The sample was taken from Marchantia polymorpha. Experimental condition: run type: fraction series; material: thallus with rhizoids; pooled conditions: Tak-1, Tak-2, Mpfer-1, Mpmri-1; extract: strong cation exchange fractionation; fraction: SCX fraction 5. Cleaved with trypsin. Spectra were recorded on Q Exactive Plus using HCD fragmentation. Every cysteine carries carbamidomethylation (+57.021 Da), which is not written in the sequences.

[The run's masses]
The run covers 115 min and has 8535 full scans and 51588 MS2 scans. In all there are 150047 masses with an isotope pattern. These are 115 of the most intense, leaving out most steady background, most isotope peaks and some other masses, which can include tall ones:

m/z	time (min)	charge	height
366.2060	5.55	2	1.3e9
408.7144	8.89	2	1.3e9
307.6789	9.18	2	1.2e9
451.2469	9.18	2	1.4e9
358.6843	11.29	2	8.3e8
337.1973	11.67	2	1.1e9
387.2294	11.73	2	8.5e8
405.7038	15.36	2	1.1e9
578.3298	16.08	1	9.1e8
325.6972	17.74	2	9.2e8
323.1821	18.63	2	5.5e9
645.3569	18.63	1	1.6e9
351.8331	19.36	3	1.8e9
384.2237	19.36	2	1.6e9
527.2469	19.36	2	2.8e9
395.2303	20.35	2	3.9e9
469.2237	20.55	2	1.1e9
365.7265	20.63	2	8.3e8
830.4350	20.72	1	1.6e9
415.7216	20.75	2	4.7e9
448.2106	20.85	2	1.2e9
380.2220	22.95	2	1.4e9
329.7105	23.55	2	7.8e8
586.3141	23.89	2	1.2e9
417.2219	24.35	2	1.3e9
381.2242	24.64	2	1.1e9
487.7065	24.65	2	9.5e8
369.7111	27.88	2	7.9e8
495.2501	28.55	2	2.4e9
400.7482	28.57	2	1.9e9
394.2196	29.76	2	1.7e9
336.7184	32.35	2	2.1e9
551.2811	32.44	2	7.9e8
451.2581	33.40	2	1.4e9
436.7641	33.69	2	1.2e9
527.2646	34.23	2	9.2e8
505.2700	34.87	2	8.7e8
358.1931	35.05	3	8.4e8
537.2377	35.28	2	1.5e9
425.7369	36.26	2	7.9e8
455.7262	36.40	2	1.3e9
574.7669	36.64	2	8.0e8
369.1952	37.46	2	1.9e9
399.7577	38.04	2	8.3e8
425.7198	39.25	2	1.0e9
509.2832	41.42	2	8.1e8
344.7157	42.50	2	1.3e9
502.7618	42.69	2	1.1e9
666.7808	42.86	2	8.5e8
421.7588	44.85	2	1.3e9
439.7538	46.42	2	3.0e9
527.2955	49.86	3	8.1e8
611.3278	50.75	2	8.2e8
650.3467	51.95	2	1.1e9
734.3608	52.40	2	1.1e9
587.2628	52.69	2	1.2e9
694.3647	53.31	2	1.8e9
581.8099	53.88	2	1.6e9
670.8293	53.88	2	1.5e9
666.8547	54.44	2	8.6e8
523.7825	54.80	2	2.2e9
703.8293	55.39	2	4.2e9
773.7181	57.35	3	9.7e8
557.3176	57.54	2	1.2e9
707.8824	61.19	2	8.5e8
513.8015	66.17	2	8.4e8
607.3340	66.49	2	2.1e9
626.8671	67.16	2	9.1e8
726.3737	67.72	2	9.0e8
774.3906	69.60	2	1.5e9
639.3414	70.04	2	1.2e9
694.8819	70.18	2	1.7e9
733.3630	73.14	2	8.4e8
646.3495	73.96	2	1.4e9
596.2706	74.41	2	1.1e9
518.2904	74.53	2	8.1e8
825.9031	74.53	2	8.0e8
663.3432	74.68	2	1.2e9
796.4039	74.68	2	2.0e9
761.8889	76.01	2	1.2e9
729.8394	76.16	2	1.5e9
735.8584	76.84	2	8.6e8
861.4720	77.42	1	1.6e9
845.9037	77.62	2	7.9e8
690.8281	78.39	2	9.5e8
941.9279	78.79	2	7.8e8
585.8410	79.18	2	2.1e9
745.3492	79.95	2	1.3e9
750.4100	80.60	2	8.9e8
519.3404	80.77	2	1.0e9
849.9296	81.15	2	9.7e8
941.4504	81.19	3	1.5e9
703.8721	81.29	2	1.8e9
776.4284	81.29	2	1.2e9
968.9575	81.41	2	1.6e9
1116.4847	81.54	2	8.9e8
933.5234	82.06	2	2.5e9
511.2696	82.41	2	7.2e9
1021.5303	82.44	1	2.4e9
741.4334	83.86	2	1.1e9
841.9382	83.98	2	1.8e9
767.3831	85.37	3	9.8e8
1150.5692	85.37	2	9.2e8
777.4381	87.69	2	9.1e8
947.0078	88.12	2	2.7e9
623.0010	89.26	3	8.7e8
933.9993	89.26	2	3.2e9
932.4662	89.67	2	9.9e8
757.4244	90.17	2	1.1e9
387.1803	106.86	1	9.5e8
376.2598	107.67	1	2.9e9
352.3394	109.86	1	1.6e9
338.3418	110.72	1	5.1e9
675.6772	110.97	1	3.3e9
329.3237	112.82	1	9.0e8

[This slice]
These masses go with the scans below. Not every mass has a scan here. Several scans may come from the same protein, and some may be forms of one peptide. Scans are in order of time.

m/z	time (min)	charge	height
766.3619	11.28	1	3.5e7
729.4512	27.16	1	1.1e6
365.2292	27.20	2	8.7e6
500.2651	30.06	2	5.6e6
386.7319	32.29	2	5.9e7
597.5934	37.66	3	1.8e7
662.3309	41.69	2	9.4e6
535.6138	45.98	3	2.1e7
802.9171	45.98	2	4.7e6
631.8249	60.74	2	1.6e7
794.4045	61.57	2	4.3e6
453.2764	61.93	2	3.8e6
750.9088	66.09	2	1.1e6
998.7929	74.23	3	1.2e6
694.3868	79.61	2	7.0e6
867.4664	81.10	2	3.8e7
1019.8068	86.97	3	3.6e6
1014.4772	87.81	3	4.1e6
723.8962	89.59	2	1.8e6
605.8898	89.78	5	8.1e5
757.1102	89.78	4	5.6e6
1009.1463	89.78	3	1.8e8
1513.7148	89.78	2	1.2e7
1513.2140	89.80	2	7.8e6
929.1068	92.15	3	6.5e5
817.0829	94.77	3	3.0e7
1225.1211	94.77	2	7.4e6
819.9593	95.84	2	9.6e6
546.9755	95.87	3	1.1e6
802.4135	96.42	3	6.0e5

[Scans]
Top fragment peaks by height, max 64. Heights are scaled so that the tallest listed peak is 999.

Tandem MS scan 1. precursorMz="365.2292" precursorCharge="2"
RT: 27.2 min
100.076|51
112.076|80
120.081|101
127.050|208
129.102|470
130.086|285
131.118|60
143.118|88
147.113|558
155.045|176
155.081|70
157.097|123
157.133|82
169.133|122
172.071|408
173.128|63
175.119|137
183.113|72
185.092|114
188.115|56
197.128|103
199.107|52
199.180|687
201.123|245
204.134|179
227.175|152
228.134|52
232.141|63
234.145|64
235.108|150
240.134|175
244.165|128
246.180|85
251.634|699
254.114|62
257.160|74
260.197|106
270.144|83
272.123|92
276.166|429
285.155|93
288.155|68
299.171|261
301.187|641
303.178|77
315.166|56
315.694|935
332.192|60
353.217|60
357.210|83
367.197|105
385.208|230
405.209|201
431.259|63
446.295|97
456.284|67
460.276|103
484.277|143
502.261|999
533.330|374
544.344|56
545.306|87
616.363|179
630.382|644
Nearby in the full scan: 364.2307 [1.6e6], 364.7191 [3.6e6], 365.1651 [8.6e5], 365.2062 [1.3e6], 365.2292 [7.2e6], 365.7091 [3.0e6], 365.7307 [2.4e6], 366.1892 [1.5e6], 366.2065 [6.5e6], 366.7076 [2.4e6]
Labelled peaks:
mz,ion
129.102,y1-H2O
130.086,y1-NH3
147.113,y1
169.133,a2
197.128,b2
246.180,y2
254.114,internal-PSS-H2O
270.144,internal-SSL-H2O
272.123,internal-PSS
288.155,internal-SSL
315.694,y6++
385.208,internal-PSSL
446.295,y4
456.284,a5
484.277,b5
533.330,y5
630.382,y6
Top candidate: VPSSLVK
Estimated confidence: 95%
Lower-ranked matches: none
From: Protein kinase domain-containing protein (AXG93_3943s1050, A0A176WD77)

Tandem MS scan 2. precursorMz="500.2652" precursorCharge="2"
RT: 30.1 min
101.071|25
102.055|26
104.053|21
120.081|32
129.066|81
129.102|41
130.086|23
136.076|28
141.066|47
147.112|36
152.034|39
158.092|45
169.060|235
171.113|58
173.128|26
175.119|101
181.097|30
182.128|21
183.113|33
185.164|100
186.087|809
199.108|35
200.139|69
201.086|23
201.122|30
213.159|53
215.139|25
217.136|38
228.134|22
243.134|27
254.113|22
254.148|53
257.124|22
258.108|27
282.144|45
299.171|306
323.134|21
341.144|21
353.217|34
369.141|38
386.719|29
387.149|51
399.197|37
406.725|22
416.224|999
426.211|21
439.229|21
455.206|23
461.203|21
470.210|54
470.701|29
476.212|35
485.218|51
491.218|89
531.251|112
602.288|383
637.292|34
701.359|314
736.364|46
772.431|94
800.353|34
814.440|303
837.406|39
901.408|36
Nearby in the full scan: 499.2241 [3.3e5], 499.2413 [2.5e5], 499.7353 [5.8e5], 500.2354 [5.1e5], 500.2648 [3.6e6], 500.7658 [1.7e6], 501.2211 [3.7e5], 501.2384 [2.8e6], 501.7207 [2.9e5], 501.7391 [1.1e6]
Labelled peaks:
mz,ion
101.071,immonium Q
158.092,a2
169.060,b2-NH3
171.113,internal-VA
175.119,y1
185.164,internal-LV-CO
186.087,b2
213.159,internal-LV
257.124,y5-H2O++
282.144,b3-NH3
299.171,b3
399.197,y4-NH3
416.224,y4
531.251,y5
602.288,y6
701.359,y7
814.440,y8
Top candidate: GQLVADPSGR
Estimated confidence: 99%
Lower-ranked matches: none
From: Protein kinase domain-containing protein (AXG93_3943s1050, A0A176WD77)

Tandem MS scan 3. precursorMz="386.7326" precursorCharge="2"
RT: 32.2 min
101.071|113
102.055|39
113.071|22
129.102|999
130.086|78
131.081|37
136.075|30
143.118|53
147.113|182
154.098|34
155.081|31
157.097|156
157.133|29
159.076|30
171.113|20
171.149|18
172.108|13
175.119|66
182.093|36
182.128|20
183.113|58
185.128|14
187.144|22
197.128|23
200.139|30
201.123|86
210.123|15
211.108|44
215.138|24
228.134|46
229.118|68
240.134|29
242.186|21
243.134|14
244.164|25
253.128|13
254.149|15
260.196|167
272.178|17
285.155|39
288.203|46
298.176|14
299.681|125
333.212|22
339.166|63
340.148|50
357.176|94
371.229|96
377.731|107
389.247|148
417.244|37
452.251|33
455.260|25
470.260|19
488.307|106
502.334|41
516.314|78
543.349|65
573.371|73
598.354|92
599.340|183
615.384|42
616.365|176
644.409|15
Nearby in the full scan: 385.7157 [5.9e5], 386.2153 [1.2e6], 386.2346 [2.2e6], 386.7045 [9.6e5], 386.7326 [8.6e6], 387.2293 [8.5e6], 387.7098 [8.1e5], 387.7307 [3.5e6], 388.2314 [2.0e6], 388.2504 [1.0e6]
Labelled peaks:
mz,ion
101.071,immonium Q
102.055,immonium E
129.102,a2
130.086,y1-NH3
147.113,y1
157.097,b2
200.139,internal-VQ-CO
201.123,internal-VE-CO
211.108,internal-VE-H2O
215.138,internal-EI-CO
228.134,internal-VQ
229.118,internal-VE
242.186,y2-H2O
243.134,internal-EI
260.196,y2
285.155,b3
299.681,y5-H2O++
339.166,internal-QVE-H2O
357.176,internal-QVE
371.229,y3-H2O
470.260,internal-QVEI
488.307,y4
598.354,y5-H2O
599.340,y5-NH3
616.365,y5
Top candidate: GVQVEIK
Estimated confidence: 95%
Lower-ranked matches: none
From: Uncharacterized protein (Mp_3g19350, A0AAF6B2I9)

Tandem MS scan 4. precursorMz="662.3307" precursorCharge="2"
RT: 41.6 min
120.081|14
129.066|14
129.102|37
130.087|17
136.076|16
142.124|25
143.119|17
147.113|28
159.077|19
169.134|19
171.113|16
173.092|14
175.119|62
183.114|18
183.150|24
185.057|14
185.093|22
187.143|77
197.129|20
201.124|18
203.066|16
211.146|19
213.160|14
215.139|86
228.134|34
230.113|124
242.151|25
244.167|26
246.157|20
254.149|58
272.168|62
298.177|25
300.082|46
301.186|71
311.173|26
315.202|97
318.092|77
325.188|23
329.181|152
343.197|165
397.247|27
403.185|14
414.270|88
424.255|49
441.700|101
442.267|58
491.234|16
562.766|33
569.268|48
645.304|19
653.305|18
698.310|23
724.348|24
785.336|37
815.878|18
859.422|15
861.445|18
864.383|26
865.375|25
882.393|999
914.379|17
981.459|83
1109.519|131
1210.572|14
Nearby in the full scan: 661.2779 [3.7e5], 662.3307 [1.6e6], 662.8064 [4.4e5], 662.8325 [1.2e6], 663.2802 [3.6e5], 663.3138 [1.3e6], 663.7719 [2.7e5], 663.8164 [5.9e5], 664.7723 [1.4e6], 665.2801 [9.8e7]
Labelled peaks:
mz,ion
129.066,internal-GA
136.076,immonium Y
143.119,internal-AV-CO
159.077,internal-TG
171.113,internal-AV
175.119,y1
185.093,internal-PS
187.143,a2
197.129,b2-H2O
215.139,b2
228.134,internal-GAV
230.113,internal-TGA
244.167,a3
254.149,b3-H2O
315.202,a4
325.188,b4-H2O
329.181,internal-TGAV
343.197,b4
414.270,a5
424.255,b5-H2O
441.700,y8++
442.267,b5
491.234,y9++
569.268,y5
698.310,y6
785.336,y7
864.383,y8-H2O
865.375,y8-NH3
882.393,y8
981.459,y9
1109.519,y11
1210.572,y12
Top candidate: LTGAVPSEYGSSR
Estimated confidence: 99%
Lower-ranked matches: none
From: Protein kinase domain-containing protein (AXG93_3943s1050, A0A176WD77)

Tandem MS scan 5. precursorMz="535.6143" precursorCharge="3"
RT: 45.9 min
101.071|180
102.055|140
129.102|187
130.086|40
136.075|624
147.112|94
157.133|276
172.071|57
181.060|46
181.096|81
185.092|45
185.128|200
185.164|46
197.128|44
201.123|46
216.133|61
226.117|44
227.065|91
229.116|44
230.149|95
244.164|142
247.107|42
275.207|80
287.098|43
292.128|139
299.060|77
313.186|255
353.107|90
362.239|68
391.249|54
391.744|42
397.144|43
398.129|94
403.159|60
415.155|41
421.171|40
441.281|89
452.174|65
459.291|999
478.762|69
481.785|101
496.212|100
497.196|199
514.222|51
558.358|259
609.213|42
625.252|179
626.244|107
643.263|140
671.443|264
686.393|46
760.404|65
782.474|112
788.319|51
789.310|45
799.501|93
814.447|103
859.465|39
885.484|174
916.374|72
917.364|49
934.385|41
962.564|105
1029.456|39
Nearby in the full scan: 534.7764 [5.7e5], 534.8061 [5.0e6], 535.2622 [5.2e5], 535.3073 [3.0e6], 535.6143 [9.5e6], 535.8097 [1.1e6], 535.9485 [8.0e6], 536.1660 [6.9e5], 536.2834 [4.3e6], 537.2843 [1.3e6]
Labelled peaks:
mz,ion
101.071,a1
102.055,immonium E
129.102,y1-H2O
130.086,y1-NH3
136.075,immonium Y
147.112,y1
172.071,internal-GN
185.092,internal-PS
197.128,internal-VP
201.123,internal-VE-CO
216.133,internal-SK
227.065,b2-NH3
229.116,internal-VE
230.149,y4++
275.207,y2
287.098,internal-DGN
292.128,internal-YQ
313.186,internal-PSK
362.239,y3
391.249,y7-H2O++
391.744,y7-NH3++
397.144,b4-H2O
398.129,b4-NH3
403.159,internal-EYQ-H2O
415.155,b4
421.171,internal-EYQ
441.281,y4-H2O
459.291,y4
481.785,y8++
496.212,b5-H2O
497.196,b5-NH3
514.222,b5
558.358,y5
625.252,b6-H2O
626.244,b6-NH3
643.263,b6
671.443,y6
782.474,y7-NH3
788.319,b7-H2O
799.501,y7
916.374,b8-H2O
917.364,b8-NH3
934.385,b8
962.564,y8
1029.456,b9-H2O
Top candidate: QDGNVEYQLVPSKK
Estimated confidence: 99%
Lower-ranked matches: none
From: Uncharacterized protein (Mp_3g19350, A0AAF6B2I9)

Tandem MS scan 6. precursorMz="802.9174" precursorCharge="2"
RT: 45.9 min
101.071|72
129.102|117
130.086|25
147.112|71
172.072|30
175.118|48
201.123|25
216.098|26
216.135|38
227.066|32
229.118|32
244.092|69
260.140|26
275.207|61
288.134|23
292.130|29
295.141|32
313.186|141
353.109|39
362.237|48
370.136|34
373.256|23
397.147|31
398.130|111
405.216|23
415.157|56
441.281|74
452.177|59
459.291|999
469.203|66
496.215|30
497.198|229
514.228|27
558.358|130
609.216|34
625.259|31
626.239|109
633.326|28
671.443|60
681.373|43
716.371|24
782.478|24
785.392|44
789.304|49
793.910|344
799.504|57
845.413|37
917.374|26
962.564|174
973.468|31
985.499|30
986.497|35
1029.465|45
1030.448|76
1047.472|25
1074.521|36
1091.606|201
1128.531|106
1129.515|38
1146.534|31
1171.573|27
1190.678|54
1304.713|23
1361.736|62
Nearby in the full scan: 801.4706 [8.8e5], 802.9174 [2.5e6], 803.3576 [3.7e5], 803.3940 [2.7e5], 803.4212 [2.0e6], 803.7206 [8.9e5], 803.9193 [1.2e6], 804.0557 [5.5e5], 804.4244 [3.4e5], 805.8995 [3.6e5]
Same neutral mass as scan 5, at another charge and at about the same time. Recurring here: that scan's y1, y2, y3, y4, y5, y6, y7 and y8.
Labelled peaks:
mz,ion
101.071,a1
129.102,y1-H2O
130.086,y1-NH3
147.112,y1
172.072,internal-GN
216.098,a2
216.135,internal-SK
227.066,b2-NH3
244.092,b2
275.207,y2
292.130,internal-YQ
313.186,internal-PSK
362.237,y3
397.147,b4-H2O
398.130,b4-NH3
415.157,b4
441.281,y4-H2O
459.291,y4
496.215,b5-H2O
497.198,b5-NH3
514.228,b5
558.358,y5
625.259,b6-H2O
626.239,b6-NH3
671.443,y6
681.373,y12++
782.478,y7-NH3
789.304,b7-NH3
793.910,precursor-H2O++
799.504,y7
962.564,y8
1029.465,b9-H2O
1030.448,b9-NH3
1047.472,b9
1091.606,y9
1128.531,b10-H2O
1129.515,b10-NH3
1146.534,b10
1190.678,y10
1304.713,y11
1361.736,y12
Top candidate: QDGNVEYQLVPSKK
Estimated confidence: 99%
Lower-ranked matches: none
From: Uncharacterized protein (Mp_3g19350, A0AAF6B2I9)
Another precursor seems to contribute: VEGNSAAHGEATPLTQENNEALR/3 at m/z 803.39, with y1 175.118, b2 229.118, y6 716.371, y7 845.413, y8 973.468, y9 1074.521

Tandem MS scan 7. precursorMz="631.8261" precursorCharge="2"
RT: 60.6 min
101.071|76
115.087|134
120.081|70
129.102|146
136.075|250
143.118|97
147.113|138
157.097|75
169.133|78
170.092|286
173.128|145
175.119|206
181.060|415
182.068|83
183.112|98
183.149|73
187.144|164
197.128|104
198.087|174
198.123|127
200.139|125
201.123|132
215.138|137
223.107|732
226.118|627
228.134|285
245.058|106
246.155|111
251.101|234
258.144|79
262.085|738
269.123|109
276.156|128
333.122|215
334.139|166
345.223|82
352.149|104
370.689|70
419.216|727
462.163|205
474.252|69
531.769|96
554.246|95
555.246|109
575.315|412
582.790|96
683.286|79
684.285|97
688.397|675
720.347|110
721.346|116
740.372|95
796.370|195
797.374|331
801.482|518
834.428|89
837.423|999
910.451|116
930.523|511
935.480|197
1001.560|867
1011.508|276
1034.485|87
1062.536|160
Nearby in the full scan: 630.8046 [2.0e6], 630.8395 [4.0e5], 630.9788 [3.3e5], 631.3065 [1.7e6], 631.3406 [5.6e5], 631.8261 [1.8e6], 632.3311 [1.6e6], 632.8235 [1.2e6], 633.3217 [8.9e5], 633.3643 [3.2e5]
Labelled peaks:
mz,ion
175.119,y1
198.087,b2-CH4SO
245.058,b2-NH3
246.155,y2
262.085,b2
269.123,b3-CH4SO
333.122,b3
345.223,y3
462.163,b4
575.315,y5
688.397,y6
801.482,y7
930.523,y8
1001.560,y9
Top candidate: NM(ox)AEIITEVAR
Estimated confidence: 99%
Lower-ranked matches: none
From: Uncharacterized protein (Mp_3g19350, A0AAF6B2I9)
Another precursor seems to contribute: SYTIIEYDEK/2 at m/z 630.80, with y1 147.113, b2 251.101, y2 276.156, b3 352.149, y4 554.246, y5 683.286, y6 796.370

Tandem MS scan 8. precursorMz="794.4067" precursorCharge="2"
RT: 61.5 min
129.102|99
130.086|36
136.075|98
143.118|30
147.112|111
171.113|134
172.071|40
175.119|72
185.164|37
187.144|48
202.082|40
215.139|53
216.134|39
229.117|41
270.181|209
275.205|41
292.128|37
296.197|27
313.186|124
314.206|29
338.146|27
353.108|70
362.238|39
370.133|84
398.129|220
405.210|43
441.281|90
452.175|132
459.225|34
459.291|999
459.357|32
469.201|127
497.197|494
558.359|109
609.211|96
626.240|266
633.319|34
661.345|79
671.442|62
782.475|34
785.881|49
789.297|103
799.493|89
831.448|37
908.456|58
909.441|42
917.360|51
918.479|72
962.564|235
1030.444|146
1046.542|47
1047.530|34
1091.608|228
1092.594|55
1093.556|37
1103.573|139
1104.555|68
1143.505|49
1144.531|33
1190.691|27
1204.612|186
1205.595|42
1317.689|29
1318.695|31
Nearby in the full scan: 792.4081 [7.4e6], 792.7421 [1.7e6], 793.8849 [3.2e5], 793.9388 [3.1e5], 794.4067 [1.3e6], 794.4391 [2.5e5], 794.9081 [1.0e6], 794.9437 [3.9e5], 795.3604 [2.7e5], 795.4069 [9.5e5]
Against scan 6, the neutral mass is about 17.02 Da lighter. Recurring here: that scan's y2, y3, y4, y5, y6, y7, y8 and y9. Shifted by that mass: that scan's b4 to 398.129, b5 to 497.197, b9 to 1030.444.
Labelled peaks:
mz,ion
129.102,y1-H2O
130.086,y1-NH3
136.075,immonium Y
147.112,y1
172.071,internal-GN
216.134,internal-SK
229.117,internal-VE
275.205,y2
292.128,internal-YQ
313.186,internal-PSK
362.238,y3
370.133,a4
398.129,b4
405.210,internal-YQL
441.281,y4-H2O
459.291,y4
469.201,a5
497.197,b5
558.359,y5
609.211,b6-NH3
626.240,b6
671.442,y6
782.475,y7-NH3
785.881,precursor-NH3++
789.297,b7
799.493,y7
917.360,b8
962.564,y8
1030.444,b9
1091.608,y9
Top candidate: (pyro)-QDGNVEYQLVPSKK
Estimated confidence: 99%
Lower-ranked matches: none
From: Uncharacterized protein (Mp_3g19350, A0AAF6B2I9)

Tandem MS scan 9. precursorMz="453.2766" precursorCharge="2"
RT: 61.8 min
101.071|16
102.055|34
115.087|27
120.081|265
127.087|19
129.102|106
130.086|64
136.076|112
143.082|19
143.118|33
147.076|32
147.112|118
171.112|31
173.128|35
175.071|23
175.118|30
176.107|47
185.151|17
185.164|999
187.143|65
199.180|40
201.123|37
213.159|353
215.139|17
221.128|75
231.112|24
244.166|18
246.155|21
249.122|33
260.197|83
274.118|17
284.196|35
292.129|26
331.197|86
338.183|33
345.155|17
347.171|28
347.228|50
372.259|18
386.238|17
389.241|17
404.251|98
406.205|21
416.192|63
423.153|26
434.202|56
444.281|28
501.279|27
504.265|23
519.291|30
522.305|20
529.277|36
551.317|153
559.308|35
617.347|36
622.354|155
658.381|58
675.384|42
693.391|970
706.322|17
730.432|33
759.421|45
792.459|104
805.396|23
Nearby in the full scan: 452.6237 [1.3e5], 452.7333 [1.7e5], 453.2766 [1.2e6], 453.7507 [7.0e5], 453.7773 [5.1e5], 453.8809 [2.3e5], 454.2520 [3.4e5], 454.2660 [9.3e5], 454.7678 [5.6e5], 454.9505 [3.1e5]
Labelled peaks:
mz,ion
115.087,internal-AA-CO
120.081,immonium F
129.102,y1-H2O
130.086,y1-NH3
143.082,internal-AA
143.118,internal-VA-CO
147.112,y1
171.112,internal-VA
173.128,internal-SI-CO
185.164,a2
201.123,internal-SI
213.159,b2
260.197,y2
274.118,internal-FGS-H2O
284.196,b3
292.129,internal-FGS
347.171,internal-AAFG
347.228,y3
386.238,y4-H2O
404.251,y4
551.317,y5
622.354,y6
675.384,y7-H2O
693.391,y7
792.459,y8
Top candidate: LVAAFGSIK
Estimated confidence: 99%
Lower-ranked matches: none
From: Uncharacterized protein (Mp_3g19350, A0AAF6B2I9)

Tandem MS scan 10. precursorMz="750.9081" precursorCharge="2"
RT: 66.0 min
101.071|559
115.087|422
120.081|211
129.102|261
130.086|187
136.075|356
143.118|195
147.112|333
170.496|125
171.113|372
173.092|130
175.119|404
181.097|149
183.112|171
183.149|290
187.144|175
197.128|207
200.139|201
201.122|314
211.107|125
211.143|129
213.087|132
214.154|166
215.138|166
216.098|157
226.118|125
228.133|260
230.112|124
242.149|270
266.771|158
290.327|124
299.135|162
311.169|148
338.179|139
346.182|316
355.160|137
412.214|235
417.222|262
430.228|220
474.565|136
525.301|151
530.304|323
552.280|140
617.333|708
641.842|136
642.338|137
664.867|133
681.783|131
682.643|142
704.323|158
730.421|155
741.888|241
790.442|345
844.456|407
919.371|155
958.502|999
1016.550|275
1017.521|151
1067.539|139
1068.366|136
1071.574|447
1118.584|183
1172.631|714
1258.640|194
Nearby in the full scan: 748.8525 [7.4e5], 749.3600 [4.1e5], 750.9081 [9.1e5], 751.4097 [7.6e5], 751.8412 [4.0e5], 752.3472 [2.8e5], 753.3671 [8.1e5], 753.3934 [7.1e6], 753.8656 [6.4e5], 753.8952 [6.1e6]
Labelled peaks:
mz,ion
101.071,immonium Q
175.119,y1
183.112,b2-H2O
187.144,internal-TL-CO
197.128,internal-TL-H2O
200.139,internal-LN-CO
201.122,b2
215.138,internal-TL
216.098,internal-SQ
228.133,internal-LN
230.112,internal-QT
242.149,internal-LAG
311.169,b3-H2O
346.182,y3
412.214,b4-H2O
417.222,y4
430.228,b4
525.301,b5-H2O
530.304,y5
617.333,y6
641.842,y12-H2O++
642.338,y12-NH3++
730.421,y7
844.456,y8
958.502,y9
1071.574,y10
1172.631,y11
Top candidate: LSQTLNNLSLAGNR
Estimated confidence: 99%
Lower-ranked matches: none
From: Protein kinase domain-containing protein (AXG93_3943s1050, A0A176WD77)

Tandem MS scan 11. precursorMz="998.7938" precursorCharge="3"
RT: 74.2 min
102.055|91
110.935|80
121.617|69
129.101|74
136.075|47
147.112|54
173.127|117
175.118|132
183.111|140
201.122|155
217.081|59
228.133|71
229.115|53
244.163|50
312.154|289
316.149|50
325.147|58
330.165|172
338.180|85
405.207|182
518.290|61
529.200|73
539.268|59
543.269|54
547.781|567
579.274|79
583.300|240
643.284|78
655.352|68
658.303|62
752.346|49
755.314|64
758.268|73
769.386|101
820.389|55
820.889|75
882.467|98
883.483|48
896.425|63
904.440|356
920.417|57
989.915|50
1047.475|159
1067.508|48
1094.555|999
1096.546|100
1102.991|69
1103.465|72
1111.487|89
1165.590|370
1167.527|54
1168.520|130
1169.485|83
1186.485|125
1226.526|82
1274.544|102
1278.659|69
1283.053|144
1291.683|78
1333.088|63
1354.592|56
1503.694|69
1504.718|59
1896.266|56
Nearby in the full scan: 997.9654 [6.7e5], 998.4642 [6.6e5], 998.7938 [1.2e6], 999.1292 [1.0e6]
Labelled peaks:
mz,ion
102.055,immonium E
173.127,a2
175.118,y1
183.111,b2-H2O
201.122,b2
217.081,internal-SE
228.133,internal-NL
229.115,internal-EV
312.154,b3-H2O
316.149,internal-SEV
330.165,b3
405.207,y3
518.290,y4
539.268,y9-NH3++
543.269,b5
547.781,y9++
583.300,y10++
643.284,internal-PASCNL
655.352,y5
658.303,b6
755.314,b7-NH3
769.386,y6
820.389,y14++
820.889,y14++ 13C
882.467,y7
904.440,y16++
1047.475,y19++
1094.555,y9
1102.991,y20-NH3++
1111.487,y20++
1165.590,y10
1168.520,y21++
1169.485,b11-NH3
1186.485,b11
1274.544,y23-NH3++
1278.659,y11
1283.053,y23++
1354.592,b13
Top candidate: LSEVNDNQGNDPASCNLAPDLNHITER picked at isotope +1
Estimated confidence: 99%
Lower-ranked matches: none
From: Protein kinase domain-containing protein (AXG93_3943s1050, A0A176WD77)

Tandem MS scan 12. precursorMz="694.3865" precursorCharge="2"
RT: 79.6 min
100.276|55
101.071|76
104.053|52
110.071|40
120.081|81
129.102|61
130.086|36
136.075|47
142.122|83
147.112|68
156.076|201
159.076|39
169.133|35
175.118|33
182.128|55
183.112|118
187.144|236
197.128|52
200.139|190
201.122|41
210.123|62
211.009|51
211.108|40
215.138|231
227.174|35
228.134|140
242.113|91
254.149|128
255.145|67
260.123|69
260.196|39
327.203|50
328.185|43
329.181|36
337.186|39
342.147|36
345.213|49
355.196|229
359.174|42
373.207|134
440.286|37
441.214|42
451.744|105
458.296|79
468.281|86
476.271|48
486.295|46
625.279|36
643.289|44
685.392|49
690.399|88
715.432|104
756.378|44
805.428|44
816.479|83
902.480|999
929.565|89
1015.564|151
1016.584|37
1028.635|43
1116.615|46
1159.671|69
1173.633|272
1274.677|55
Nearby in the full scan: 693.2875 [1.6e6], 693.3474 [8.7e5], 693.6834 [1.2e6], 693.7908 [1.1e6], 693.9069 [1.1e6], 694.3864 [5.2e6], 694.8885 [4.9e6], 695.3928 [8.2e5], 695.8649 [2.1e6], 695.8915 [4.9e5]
Labelled peaks:
mz,ion
129.102,y1-H2O
130.086,y1-NH3
147.112,y1
159.076,internal-TG
183.112,internal-LS-H2O
187.144,a2
197.128,b2-H2O
201.122,internal-LS
215.138,b2
242.113,internal-TGT-H2O
254.149,b3-H2O
260.123,internal-TGT
260.196,y2
345.213,a4
355.196,b4-H2O
373.207,b4
451.744,y8++
458.296,a5
468.281,b5-H2O
476.271,y4
486.295,b5
643.289,internal-PDTLSE
690.399,y6
805.428,y7
902.480,y8
1015.564,y9
1116.615,y10
1173.633,y11
1274.677,y12
Top candidate: LTGTLPDTLSELK
Estimated confidence: 99%
Lower-ranked matches: none
From: Protein kinase domain-containing protein (AXG93_3943s1050, A0A176WD77)

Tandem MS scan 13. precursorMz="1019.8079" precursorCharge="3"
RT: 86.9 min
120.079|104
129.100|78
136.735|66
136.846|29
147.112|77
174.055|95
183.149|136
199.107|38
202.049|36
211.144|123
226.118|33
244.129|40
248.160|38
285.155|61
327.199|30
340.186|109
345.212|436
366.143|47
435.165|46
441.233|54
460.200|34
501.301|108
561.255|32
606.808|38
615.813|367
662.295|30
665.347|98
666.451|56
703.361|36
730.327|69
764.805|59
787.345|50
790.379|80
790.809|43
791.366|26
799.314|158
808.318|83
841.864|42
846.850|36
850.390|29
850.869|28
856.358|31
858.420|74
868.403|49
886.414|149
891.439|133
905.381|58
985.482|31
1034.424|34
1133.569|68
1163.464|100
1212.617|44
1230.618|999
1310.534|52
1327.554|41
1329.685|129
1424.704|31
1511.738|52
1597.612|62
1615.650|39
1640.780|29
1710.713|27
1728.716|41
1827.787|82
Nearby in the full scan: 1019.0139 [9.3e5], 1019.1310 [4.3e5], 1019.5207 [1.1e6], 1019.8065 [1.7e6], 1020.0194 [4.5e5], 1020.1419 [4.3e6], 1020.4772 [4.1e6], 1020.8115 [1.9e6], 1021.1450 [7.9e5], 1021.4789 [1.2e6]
Labelled peaks:
mz,ion
120.079,immonium F
129.100,y1-H2O
147.112,y1
183.149,internal-PL-CO
199.107,internal-PT
211.144,internal-PL
226.118,b2-H2O
244.129,b2
248.160,y2
327.199,y3-H2O
340.186,internal-PLE
345.212,y3
366.143,internal-FW(diox)
441.233,internal-PLET
460.200,b4
501.301,y5
561.255,b5
606.808,y12-H2O++
615.813,y12++
662.295,b6
665.347,y13++
703.361,y7
764.805,b13++
799.314,b14-H2O++
808.318,b14++
891.439,y9
905.381,b9
1034.424,b10
1133.569,y11
1163.464,b11
1212.617,y12-H2O
1230.618,y12
1310.534,b12
1329.685,y13
1597.612,b14-H2O
1710.713,b15-H2O
1728.716,b15
1827.787,b16
Top candidate: DKSETTGADEEFW(diox)SIVPLETSSDGVPTK
Estimated confidence: 90%
Lower-ranked matches: none
From: Uncharacterized protein (Mp_3g19350, A0AAF6B2I9)

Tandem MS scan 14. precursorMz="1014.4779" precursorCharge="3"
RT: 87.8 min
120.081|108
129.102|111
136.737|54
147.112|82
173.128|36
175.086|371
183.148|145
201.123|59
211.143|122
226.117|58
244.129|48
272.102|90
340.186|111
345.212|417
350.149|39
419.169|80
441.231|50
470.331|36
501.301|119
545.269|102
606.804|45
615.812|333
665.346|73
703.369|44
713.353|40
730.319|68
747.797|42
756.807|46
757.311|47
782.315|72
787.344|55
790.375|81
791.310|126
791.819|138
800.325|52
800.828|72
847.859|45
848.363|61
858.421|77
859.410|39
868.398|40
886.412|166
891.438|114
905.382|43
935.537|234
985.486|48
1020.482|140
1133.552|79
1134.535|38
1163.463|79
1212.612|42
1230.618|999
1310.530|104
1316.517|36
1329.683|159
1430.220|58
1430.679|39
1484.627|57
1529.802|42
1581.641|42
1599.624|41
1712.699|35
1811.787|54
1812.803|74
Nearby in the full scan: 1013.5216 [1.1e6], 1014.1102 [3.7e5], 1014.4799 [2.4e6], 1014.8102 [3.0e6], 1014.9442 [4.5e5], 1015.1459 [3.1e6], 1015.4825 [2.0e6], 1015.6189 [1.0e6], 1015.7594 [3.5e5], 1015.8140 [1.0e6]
Relative to scan 13, the neutral mass is about 15.99 Da lighter. The peaks in common include scan 13's y1, y3, y5, y9, y12, y12++, y13 and y13++. Shifted by that mass, divided by the ion's charge: scan 13's b13++ to 756.807, b14++ to 800.325, b16 to 1811.787.
Labelled peaks:
mz,ion
120.081,immonium F
129.102,y1-H2O
147.112,y1
173.128,internal-SI-CO
183.148,internal-PL-CO
201.123,internal-SI
211.143,internal-PL
226.117,b2-H2O
244.129,b2
340.186,internal-PLE
345.212,y3
350.149,internal-FW(ox)
441.231,internal-PLET
501.301,y5
606.804,y12-H2O++
615.812,y12++
665.346,y13++
747.797,b13-H2O++
756.807,b13++
757.311,b13++ 13C
791.310,b14-H2O++
791.819,b14-H2O++ 13C
800.325,b14++
800.828,b14++ 13C
847.859,b15-H2O++
848.363,b15-H2O++ 13C
891.438,y9
905.382,b9
1020.482,y10
1163.463,b11
1212.612,y12-H2O
1230.618,y12
1310.530,b12
1329.683,y13
1529.802,y15
1581.641,b14-H2O
1599.624,b14
1811.787,b16
1812.803,b16 13C
Top candidate: DKSETTGADEEFW(ox)SIVPLETSSDGVPTK
Estimated confidence: 90%
Lower-ranked matches: none
From: Uncharacterized protein (Mp_3g19350, A0AAF6B2I9)

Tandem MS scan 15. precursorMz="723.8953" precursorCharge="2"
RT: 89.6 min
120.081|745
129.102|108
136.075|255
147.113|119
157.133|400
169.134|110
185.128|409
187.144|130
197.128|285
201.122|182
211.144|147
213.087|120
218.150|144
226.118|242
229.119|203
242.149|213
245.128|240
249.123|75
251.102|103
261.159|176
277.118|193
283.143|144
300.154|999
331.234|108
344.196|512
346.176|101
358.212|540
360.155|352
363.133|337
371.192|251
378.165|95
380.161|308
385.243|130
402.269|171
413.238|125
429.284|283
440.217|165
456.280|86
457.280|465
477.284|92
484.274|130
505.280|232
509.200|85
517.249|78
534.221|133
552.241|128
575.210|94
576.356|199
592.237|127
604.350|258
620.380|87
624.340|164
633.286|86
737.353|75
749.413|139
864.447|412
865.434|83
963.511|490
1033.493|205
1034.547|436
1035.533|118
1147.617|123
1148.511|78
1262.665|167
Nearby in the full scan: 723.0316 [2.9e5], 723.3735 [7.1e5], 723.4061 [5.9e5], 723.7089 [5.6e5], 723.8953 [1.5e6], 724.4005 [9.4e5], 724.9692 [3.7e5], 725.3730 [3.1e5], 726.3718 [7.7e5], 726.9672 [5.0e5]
Labelled peaks:
mz,ion
120.081,immonium F
129.102,y1-H2O
147.113,y1
157.133,a2
185.128,b2
201.122,y2-NH3
218.150,y2
229.119,internal-LD
249.123,internal-EF-CO
277.118,internal-EF
300.154,b3
331.234,y3
385.243,y4-NH3
402.269,y4
413.238,b4
456.280,y5-NH3
484.274,b5
620.380,y6
749.413,y7
864.447,y8
963.511,y9
1034.547,y10
1262.665,y12
Top candidate: ALDLAVDEFAAIAK
Estimated confidence: 99%
Lower-ranked matches: none
From: Uncharacterized protein (Mp_3g19350, A0AAF6B2I9)

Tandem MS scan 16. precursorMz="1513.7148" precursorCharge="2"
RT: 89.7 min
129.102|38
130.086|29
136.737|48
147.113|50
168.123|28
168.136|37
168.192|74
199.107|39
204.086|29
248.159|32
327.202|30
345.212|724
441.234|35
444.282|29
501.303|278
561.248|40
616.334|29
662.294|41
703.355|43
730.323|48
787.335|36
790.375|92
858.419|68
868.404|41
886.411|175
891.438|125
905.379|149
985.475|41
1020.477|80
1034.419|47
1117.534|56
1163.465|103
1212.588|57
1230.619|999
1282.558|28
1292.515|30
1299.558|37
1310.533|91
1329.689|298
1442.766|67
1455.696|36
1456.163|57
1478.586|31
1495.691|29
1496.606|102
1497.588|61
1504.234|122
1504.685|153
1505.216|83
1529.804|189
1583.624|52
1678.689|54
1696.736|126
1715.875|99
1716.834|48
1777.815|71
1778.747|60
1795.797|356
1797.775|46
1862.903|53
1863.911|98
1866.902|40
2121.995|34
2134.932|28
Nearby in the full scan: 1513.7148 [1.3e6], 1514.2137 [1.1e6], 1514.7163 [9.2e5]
Labelled peaks:
mz,ion
129.102,y1-H2O
130.086,y1-NH3
147.113,y1
199.107,internal-PT
248.159,y2
327.202,y3-H2O
345.212,y3
441.234,internal-PLET
444.282,y4
501.303,y5
561.248,b5
616.334,y6
662.294,b6
703.355,y7
891.438,y9
905.379,b9
1020.477,y10
1034.419,b10
1163.465,b11
1212.588,y12-H2O
1230.619,y12
1282.558,b24-H2O++
1292.515,b12-H2O
1310.533,b12
1329.689,y13
1442.766,y14
1455.696,y27++
1478.586,b13-H2O
1496.606,b13
1504.685,precursor-NH3++
1529.804,y15
1583.624,b14
1696.736,b15
1715.875,y16
1777.815,b16-H2O
1778.747,b16-NH3
1795.797,b16
Top candidate: DKSETTGADEEFWSIVPLETSSDGVPTK picked at isotope +1
Estimated confidence: 99%
Lower-ranked matches: none
From: Uncharacterized protein (Mp_3g19350, A0AAF6B2I9)

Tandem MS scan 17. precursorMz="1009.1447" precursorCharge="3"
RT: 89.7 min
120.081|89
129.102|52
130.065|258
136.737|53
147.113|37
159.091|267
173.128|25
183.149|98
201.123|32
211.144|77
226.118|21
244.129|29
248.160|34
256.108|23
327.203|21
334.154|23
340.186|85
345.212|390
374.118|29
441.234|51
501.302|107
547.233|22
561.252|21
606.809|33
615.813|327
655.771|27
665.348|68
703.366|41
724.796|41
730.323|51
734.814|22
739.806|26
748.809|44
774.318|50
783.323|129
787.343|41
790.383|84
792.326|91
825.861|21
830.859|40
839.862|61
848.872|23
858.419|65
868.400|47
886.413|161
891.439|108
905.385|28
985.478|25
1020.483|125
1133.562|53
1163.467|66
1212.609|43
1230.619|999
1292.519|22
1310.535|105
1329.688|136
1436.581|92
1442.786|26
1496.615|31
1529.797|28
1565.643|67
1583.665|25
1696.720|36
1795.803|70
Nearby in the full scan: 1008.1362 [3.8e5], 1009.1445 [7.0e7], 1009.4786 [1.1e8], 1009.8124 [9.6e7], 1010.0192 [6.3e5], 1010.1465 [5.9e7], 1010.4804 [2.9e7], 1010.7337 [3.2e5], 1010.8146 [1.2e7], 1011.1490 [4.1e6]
Against scan 14, the neutral mass is about 16.00 Da lighter. Shared peaks include that scan's y5, y9, y10, y12, y12++, y13, y13++ and y15. Shifted by that mass, divided by the ion's charge: scan 14's b13++ to 748.809, b14++ to 792.326, b16 to 1795.803.
Labelled peaks:
mz,ion
120.081,immonium F
129.102,y1-H2O
147.113,y1
159.091,immonium W
173.128,internal-SI-CO
183.149,internal-PL-CO
201.123,internal-SI
211.144,internal-PL
226.118,b2-H2O
244.129,b2
248.160,y2
327.203,y3-H2O
334.154,internal-FW
340.186,internal-PLE
345.212,y3
374.118,internal-DEE
441.234,internal-PLET
501.302,y5
561.252,b5
606.809,y12-H2O++
615.813,y12++
655.771,b12++
665.348,y13++
703.366,y7
739.806,b13-H2O++
748.809,b13++
783.323,b14-H2O++
792.326,b14++
839.862,b15-H2O++
848.872,b15++
891.439,y9
905.385,b9
1020.483,y10
1133.562,y11
1163.467,b11
1212.609,y12-H2O
1230.619,y12
1292.519,b12-H2O
1310.535,b12
1329.688,y13
1496.615,b13
1529.797,y15
1565.643,b14-H2O
1696.720,b15
1795.803,b16
Top candidate: DKSETTGADEEFWSIVPLETSSDGVPTK
Estimated confidence: 99%
Lower-ranked matches: none
From: Uncharacterized protein (Mp_3g19350, A0AAF6B2I9)

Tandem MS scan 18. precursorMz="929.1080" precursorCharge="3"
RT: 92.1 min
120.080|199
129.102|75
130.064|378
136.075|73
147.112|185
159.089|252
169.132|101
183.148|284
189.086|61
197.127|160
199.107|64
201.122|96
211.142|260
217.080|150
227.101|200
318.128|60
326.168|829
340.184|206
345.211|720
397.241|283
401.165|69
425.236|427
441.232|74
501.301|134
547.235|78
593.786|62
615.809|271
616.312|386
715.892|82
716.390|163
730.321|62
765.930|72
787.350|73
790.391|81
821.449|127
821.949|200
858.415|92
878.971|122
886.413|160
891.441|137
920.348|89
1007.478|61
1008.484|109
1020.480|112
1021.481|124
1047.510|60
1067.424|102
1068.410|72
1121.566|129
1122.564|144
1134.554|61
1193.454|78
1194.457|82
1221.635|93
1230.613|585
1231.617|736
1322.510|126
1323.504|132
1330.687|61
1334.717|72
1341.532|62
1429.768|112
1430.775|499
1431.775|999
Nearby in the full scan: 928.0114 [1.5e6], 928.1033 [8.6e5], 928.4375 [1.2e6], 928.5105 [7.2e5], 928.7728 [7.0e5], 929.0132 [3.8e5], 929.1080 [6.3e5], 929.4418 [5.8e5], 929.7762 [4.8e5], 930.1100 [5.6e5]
Labelled peaks:
mz,ion
120.080,immonium F
129.102,y1-H2O
147.112,y1
159.089,immonium W
189.086,a2
217.080,b2
318.128,b3
340.184,internal-PLE
345.211,y3
397.241,internal-SIVP
401.165,b4-H2O
441.232,internal-PLET
501.301,y5
547.235,b6
615.809,y12++
616.312,y12++ 13C
790.391,y8
891.441,y9
920.348,b9
1020.480,y10
1021.481,y10 13C
1067.424,b10
1230.613,y12
1231.617,y12 13C
1322.510,b12-H2O
1323.504,b12-H2O 13C
Top candidate: SETTGADEEFWSIVPLETSSDGVPTK picked at isotope +3
Estimated confidence: 90%
Lower-ranked matches: none
From: Uncharacterized protein (Mp_3g19350, A0AAF6B2I9)

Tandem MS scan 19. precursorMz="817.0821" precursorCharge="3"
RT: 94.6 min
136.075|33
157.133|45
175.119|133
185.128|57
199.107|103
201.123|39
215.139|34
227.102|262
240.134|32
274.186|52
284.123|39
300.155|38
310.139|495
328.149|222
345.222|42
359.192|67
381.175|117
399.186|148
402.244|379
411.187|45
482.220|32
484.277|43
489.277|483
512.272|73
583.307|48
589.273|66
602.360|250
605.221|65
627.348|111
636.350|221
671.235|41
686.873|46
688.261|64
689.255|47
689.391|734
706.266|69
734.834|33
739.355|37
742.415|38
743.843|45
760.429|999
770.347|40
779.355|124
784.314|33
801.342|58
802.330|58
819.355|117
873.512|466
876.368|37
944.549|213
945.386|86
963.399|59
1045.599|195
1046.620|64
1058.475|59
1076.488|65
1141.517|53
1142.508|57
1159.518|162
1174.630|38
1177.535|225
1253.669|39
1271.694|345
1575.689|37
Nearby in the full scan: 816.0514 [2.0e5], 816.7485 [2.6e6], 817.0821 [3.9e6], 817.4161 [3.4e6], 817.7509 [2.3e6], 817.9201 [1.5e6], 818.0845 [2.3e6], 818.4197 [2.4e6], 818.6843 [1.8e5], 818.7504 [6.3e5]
Labelled peaks:
mz,ion
157.133,internal-AI-CO
175.119,y1
185.128,internal-AI
199.107,internal-TP
201.123,a2
215.139,internal-TL
227.102,internal-PE
274.186,y2
310.139,internal-TPE-H2O
328.149,internal-TPE
345.222,y3
359.192,internal-TLGS
399.186,internal-PETA
402.244,y4
489.277,y5
512.272,internal-PETAI
583.307,internal-PETAIA
602.360,y6
605.221,b5
627.348,y13-H2O++
636.350,y13++
686.873,y14++
688.261,b6-H2O
689.391,y7
706.266,b6
742.415,y8-H2O
760.429,y8
801.342,b7-H2O
802.330,b7-NH3
819.355,b7
873.512,y9
876.368,b8
944.549,y10
945.386,b9-H2O
963.399,b9
1045.599,y11
1058.475,b10-H2O
1076.488,b10
1159.518,b11-H2O
1174.630,y12
1177.535,b11
1253.669,y13-H2O
1271.694,y13
Top candidate: LDDNM(ox)TLGSLTPETAIASLSGAVR picked at isotope +1
Estimated confidence: 99%
Lower-ranked matches: none
From: Uncharacterized protein (Mp_3g19350, A0AAF6B2I9)

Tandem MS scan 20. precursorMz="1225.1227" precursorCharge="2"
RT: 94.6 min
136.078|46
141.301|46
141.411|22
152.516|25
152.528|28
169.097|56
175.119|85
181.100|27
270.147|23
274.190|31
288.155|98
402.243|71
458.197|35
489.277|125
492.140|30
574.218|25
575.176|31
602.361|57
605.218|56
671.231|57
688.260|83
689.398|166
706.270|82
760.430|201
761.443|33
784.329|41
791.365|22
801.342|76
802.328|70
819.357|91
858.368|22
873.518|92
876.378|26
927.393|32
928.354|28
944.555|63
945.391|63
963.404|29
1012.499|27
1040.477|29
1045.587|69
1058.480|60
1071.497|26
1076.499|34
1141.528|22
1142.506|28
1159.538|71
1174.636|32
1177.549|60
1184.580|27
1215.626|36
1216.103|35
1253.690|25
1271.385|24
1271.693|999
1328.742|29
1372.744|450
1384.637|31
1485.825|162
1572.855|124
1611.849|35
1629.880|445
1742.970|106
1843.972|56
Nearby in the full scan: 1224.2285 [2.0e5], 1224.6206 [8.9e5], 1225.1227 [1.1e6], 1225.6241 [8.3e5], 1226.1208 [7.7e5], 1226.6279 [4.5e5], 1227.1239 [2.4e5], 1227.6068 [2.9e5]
Labelled peaks:
mz,ion
175.119,y1
270.147,internal-SLS-H2O
274.190,y2
288.155,internal-SLS
402.243,y4
458.197,b4
489.277,y5
492.140,internal-DDNM(ox)
602.361,y6
605.218,b5
688.260,b6-H2O
689.398,y7
706.270,b6
760.430,y8
791.365,a7
801.342,b7-H2O
802.328,b7-NH3
819.357,b7
858.368,b8-H2O
873.518,y9
876.378,b8
944.555,y10
945.391,b9-H2O
963.404,b9
1012.499,b10-CH4SO
1045.587,y11
1058.480,b10-H2O
1076.499,b10
1159.538,b11-H2O
1174.636,y12
1177.549,b11
1215.626,precursor-H2O++
1216.103,precursor-NH3++
1253.690,y13-H2O
1271.693,y13
1372.744,y14
1485.825,y15
1572.855,y16
1611.849,y17-H2O
1629.880,y17
1742.970,y18
Top candidate: LDDNM(ox)TLGSLTPETAIASLSGAVR picked at isotope +1
Estimated confidence: 99%
Lower-ranked matches: none
From: Uncharacterized protein (Mp_3g19350, A0AAF6B2I9)

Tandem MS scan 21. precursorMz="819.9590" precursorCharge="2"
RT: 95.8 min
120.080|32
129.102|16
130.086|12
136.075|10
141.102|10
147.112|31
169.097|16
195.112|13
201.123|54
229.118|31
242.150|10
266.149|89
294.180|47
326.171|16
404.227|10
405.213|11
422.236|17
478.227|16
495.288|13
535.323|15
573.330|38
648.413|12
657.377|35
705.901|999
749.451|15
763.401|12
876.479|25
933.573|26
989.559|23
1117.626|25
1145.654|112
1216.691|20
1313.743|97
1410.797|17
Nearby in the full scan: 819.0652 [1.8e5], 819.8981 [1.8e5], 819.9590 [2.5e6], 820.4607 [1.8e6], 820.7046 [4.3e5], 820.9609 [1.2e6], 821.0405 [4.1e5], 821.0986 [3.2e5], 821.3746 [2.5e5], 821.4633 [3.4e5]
Labelled peaks:
mz,ion
120.080,immonium F
129.102,y1-H2O
130.086,y1-NH3
141.102,internal-PA-CO
147.112,y1
169.097,internal-PA
195.112,internal-PP
201.123,a2
229.118,b2
242.150,internal-LQ
266.149,internal-PPA
294.180,y2
326.171,b3
404.227,y3-H2O
405.213,b4-H2O
422.236,y3
478.227,internal-PPAPD
535.323,y4
573.330,y10++
657.377,y12++
705.901,y13++
749.451,y6
933.573,y8
1145.654,y10
1216.691,y11
1313.743,y12
1410.797,y13
Top candidate: DLPPAPDALTLLQFK
Estimated confidence: 99%
Lower-ranked matches: none
From: Protein kinase domain-containing protein (AXG93_3943s1050, A0A176WD77)

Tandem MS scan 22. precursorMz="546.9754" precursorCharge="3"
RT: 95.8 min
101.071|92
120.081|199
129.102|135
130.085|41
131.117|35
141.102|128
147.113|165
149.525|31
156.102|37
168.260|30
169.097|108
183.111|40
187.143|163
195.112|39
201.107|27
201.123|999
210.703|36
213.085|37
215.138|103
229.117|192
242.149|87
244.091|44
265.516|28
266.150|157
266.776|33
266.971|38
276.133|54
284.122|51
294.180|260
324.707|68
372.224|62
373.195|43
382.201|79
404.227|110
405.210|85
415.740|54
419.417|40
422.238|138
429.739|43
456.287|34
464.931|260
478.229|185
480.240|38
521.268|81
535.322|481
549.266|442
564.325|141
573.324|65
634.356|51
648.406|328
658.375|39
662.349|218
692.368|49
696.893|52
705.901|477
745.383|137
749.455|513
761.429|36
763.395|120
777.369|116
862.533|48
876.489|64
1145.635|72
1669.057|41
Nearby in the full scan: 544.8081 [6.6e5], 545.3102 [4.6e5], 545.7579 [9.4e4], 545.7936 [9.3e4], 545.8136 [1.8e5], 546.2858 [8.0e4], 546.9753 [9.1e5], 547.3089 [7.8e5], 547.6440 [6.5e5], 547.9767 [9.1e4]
Same neutral mass as scan 21, at another charge and at about the same time. The peaks in common include that scan's b2, y1, y2, y3, y4, y6, y10++ and y13++.
Labelled peaks:
mz,ion
101.071,immonium Q
120.081,immonium F
129.102,y1-H2O
130.085,y1-NH3
141.102,internal-PA-CO
147.113,y1
169.097,internal-PA
187.143,internal-LT-CO
195.112,internal-PP
201.123,a2
213.085,internal-PD
215.138,internal-LT
229.117,b2
242.149,internal-LQ
266.150,internal-PPA
276.133,internal-QF
284.122,internal-APD
294.180,y2
324.707,y5++
404.227,y3-H2O
405.210,b4-H2O
422.238,y3
478.229,internal-PPAPD
535.322,y4
549.266,internal-PPAPDA
564.325,y10-H2O++
573.324,y10++
648.406,y5
696.893,y13-H2O++
705.901,y13++
749.455,y6
777.369,b8
862.533,y7
Top candidate: DLPPAPDALTLLQFK
Estimated confidence: 99%
Lower-ranked matches: none
From: Protein kinase domain-containing protein (AXG93_3943s1050, A0A176WD77)

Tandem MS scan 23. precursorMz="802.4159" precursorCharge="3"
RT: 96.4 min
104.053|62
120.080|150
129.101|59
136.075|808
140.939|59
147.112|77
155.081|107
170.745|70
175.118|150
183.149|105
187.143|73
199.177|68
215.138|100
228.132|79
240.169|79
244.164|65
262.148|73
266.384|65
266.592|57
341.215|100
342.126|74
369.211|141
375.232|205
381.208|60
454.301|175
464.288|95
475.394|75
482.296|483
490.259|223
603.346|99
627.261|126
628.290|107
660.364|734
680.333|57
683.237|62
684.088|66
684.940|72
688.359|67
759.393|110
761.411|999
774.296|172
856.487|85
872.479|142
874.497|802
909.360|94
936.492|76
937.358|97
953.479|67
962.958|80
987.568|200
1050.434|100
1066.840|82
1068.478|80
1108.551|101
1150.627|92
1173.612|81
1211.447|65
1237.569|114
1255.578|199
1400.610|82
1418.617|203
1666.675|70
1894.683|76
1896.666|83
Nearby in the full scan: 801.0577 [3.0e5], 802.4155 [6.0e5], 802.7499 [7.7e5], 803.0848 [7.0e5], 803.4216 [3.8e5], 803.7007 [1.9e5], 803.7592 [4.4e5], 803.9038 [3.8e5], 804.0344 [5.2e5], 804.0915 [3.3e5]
Labelled peaks:
mz,ion
104.053,immonium M
136.075,immonium Y
155.081,internal-GP
175.118,y1
187.143,a2
215.138,b2
244.164,a3
262.148,y2
341.215,a4
342.126,internal-PDE
369.211,b4
375.232,y3
381.208,y7++
454.301,a5
464.288,b5-H2O
482.296,b5
490.259,y4
603.346,y5
627.261,internal-PDELGD
660.364,y6
761.411,y7
856.487,y8-H2O
874.497,y8
936.492,b9
987.568,y9
1108.551,b11
1150.627,y10
1237.569,b12-H2O
1255.578,b12
Top candidate: LTGPIPDELGDM(ox)YLLTGLDLSR
Estimated confidence: 99%
Lower-ranked matches: none
From: Protein kinase domain-containing protein (AXG93_3943s1050, A0A176WD77)

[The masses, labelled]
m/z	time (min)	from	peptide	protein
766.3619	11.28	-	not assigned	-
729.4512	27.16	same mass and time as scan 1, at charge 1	VPSSLVK	Protein kinase domain-containing protein (A0A176WD77)
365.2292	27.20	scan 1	VPSSLVK	Protein kinase domain-containing protein (A0A176WD77)
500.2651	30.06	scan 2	GQLVADPSGR	Protein kinase domain-containing protein (A0A176WD77)
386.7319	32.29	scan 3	GVQVEIK	Uncharacterized protein (A0AAF6B2I9)
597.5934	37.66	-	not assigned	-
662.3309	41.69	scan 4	LTGAVPSEYGSSR	Protein kinase domain-containing protein (A0A176WD77)
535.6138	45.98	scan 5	QDGNVEYQLVPSKK	Uncharacterized protein (A0AAF6B2I9)
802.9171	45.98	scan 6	QDGNVEYQLVPSKK	Uncharacterized protein (A0AAF6B2I9)
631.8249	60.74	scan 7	NM(ox)AEIITEVAR	Uncharacterized protein (A0AAF6B2I9)
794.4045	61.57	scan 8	(pyro)-QDGNVEYQLVPSKK	Uncharacterized protein (A0AAF6B2I9)
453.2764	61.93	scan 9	LVAAFGSIK	Uncharacterized protein (A0AAF6B2I9)
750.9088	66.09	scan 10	LSQTLNNLSLAGNR	Protein kinase domain-containing protein (A0A176WD77)
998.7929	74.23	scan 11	LSEVNDNQGNDPASCNLAPDLNHITER picked at isotope +1	Protein kinase domain-containing protein (A0A176WD77)
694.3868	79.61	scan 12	LTGTLPDTLSELK	Protein kinase domain-containing protein (A0A176WD77)
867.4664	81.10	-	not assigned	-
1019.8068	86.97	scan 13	DKSETTGADEEFW(diox)SIVPLETSSDGVPTK	Uncharacterized protein (A0AAF6B2I9)
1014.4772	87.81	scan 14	DKSETTGADEEFW(ox)SIVPLETSSDGVPTK	Uncharacterized protein (A0AAF6B2I9)
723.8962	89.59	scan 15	ALDLAVDEFAAIAK	Uncharacterized protein (A0AAF6B2I9)
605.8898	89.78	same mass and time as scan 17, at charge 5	DKSETTGADEEFWSIVPLETSSDGVPTK	Uncharacterized protein (A0AAF6B2I9)
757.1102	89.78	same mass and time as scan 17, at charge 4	DKSETTGADEEFWSIVPLETSSDGVPTK	Uncharacterized protein (A0AAF6B2I9)
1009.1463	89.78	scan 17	DKSETTGADEEFWSIVPLETSSDGVPTK	Uncharacterized protein (A0AAF6B2I9)
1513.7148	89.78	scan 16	DKSETTGADEEFWSIVPLETSSDGVPTK picked at isotope +1	Uncharacterized protein (A0AAF6B2I9)
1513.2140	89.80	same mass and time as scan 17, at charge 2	DKSETTGADEEFWSIVPLETSSDGVPTK	Uncharacterized protein (A0AAF6B2I9)
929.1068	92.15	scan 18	SETTGADEEFWSIVPLETSSDGVPTK picked at isotope +3	Uncharacterized protein (A0AAF6B2I9)
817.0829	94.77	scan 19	LDDNM(ox)TLGSLTPETAIASLSGAVR picked at isotope +1	Uncharacterized protein (A0AAF6B2I9)
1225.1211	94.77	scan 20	LDDNM(ox)TLGSLTPETAIASLSGAVR picked at isotope +1	Uncharacterized protein (A0AAF6B2I9)
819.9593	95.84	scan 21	DLPPAPDALTLLQFK	Protein kinase domain-containing protein (A0A176WD77)
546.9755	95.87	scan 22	DLPPAPDALTLLQFK	Protein kinase domain-containing protein (A0A176WD77)
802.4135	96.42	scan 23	LTGPIPDELGDM(ox)YLLTGLDLSR	Protein kinase domain-containing protein (A0A176WD77)

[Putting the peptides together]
- Scans 1, 2, 4, 10, 11, 12, 21, 22 and 23: 8 peptides of Protein kinase domain-containing protein (AXG93_3943s1050, A0A176WD77). These scans cover residues 35-59, 159-194, 201-207, 463-475, 580-592 and 938-964 of its 1167 residues.
- Scans 3, 5, 6, 7, 8, 9, 13, 14, 15, 16, 17, 18, 19 and 20: 8 peptides of Uncharacterized protein (Mp_3g19350, A0AAF6B2I9). These scans cover residues 2-8, 44-71, 80-93, 181-194, 237-247 and 325-357 of its 3118 residues.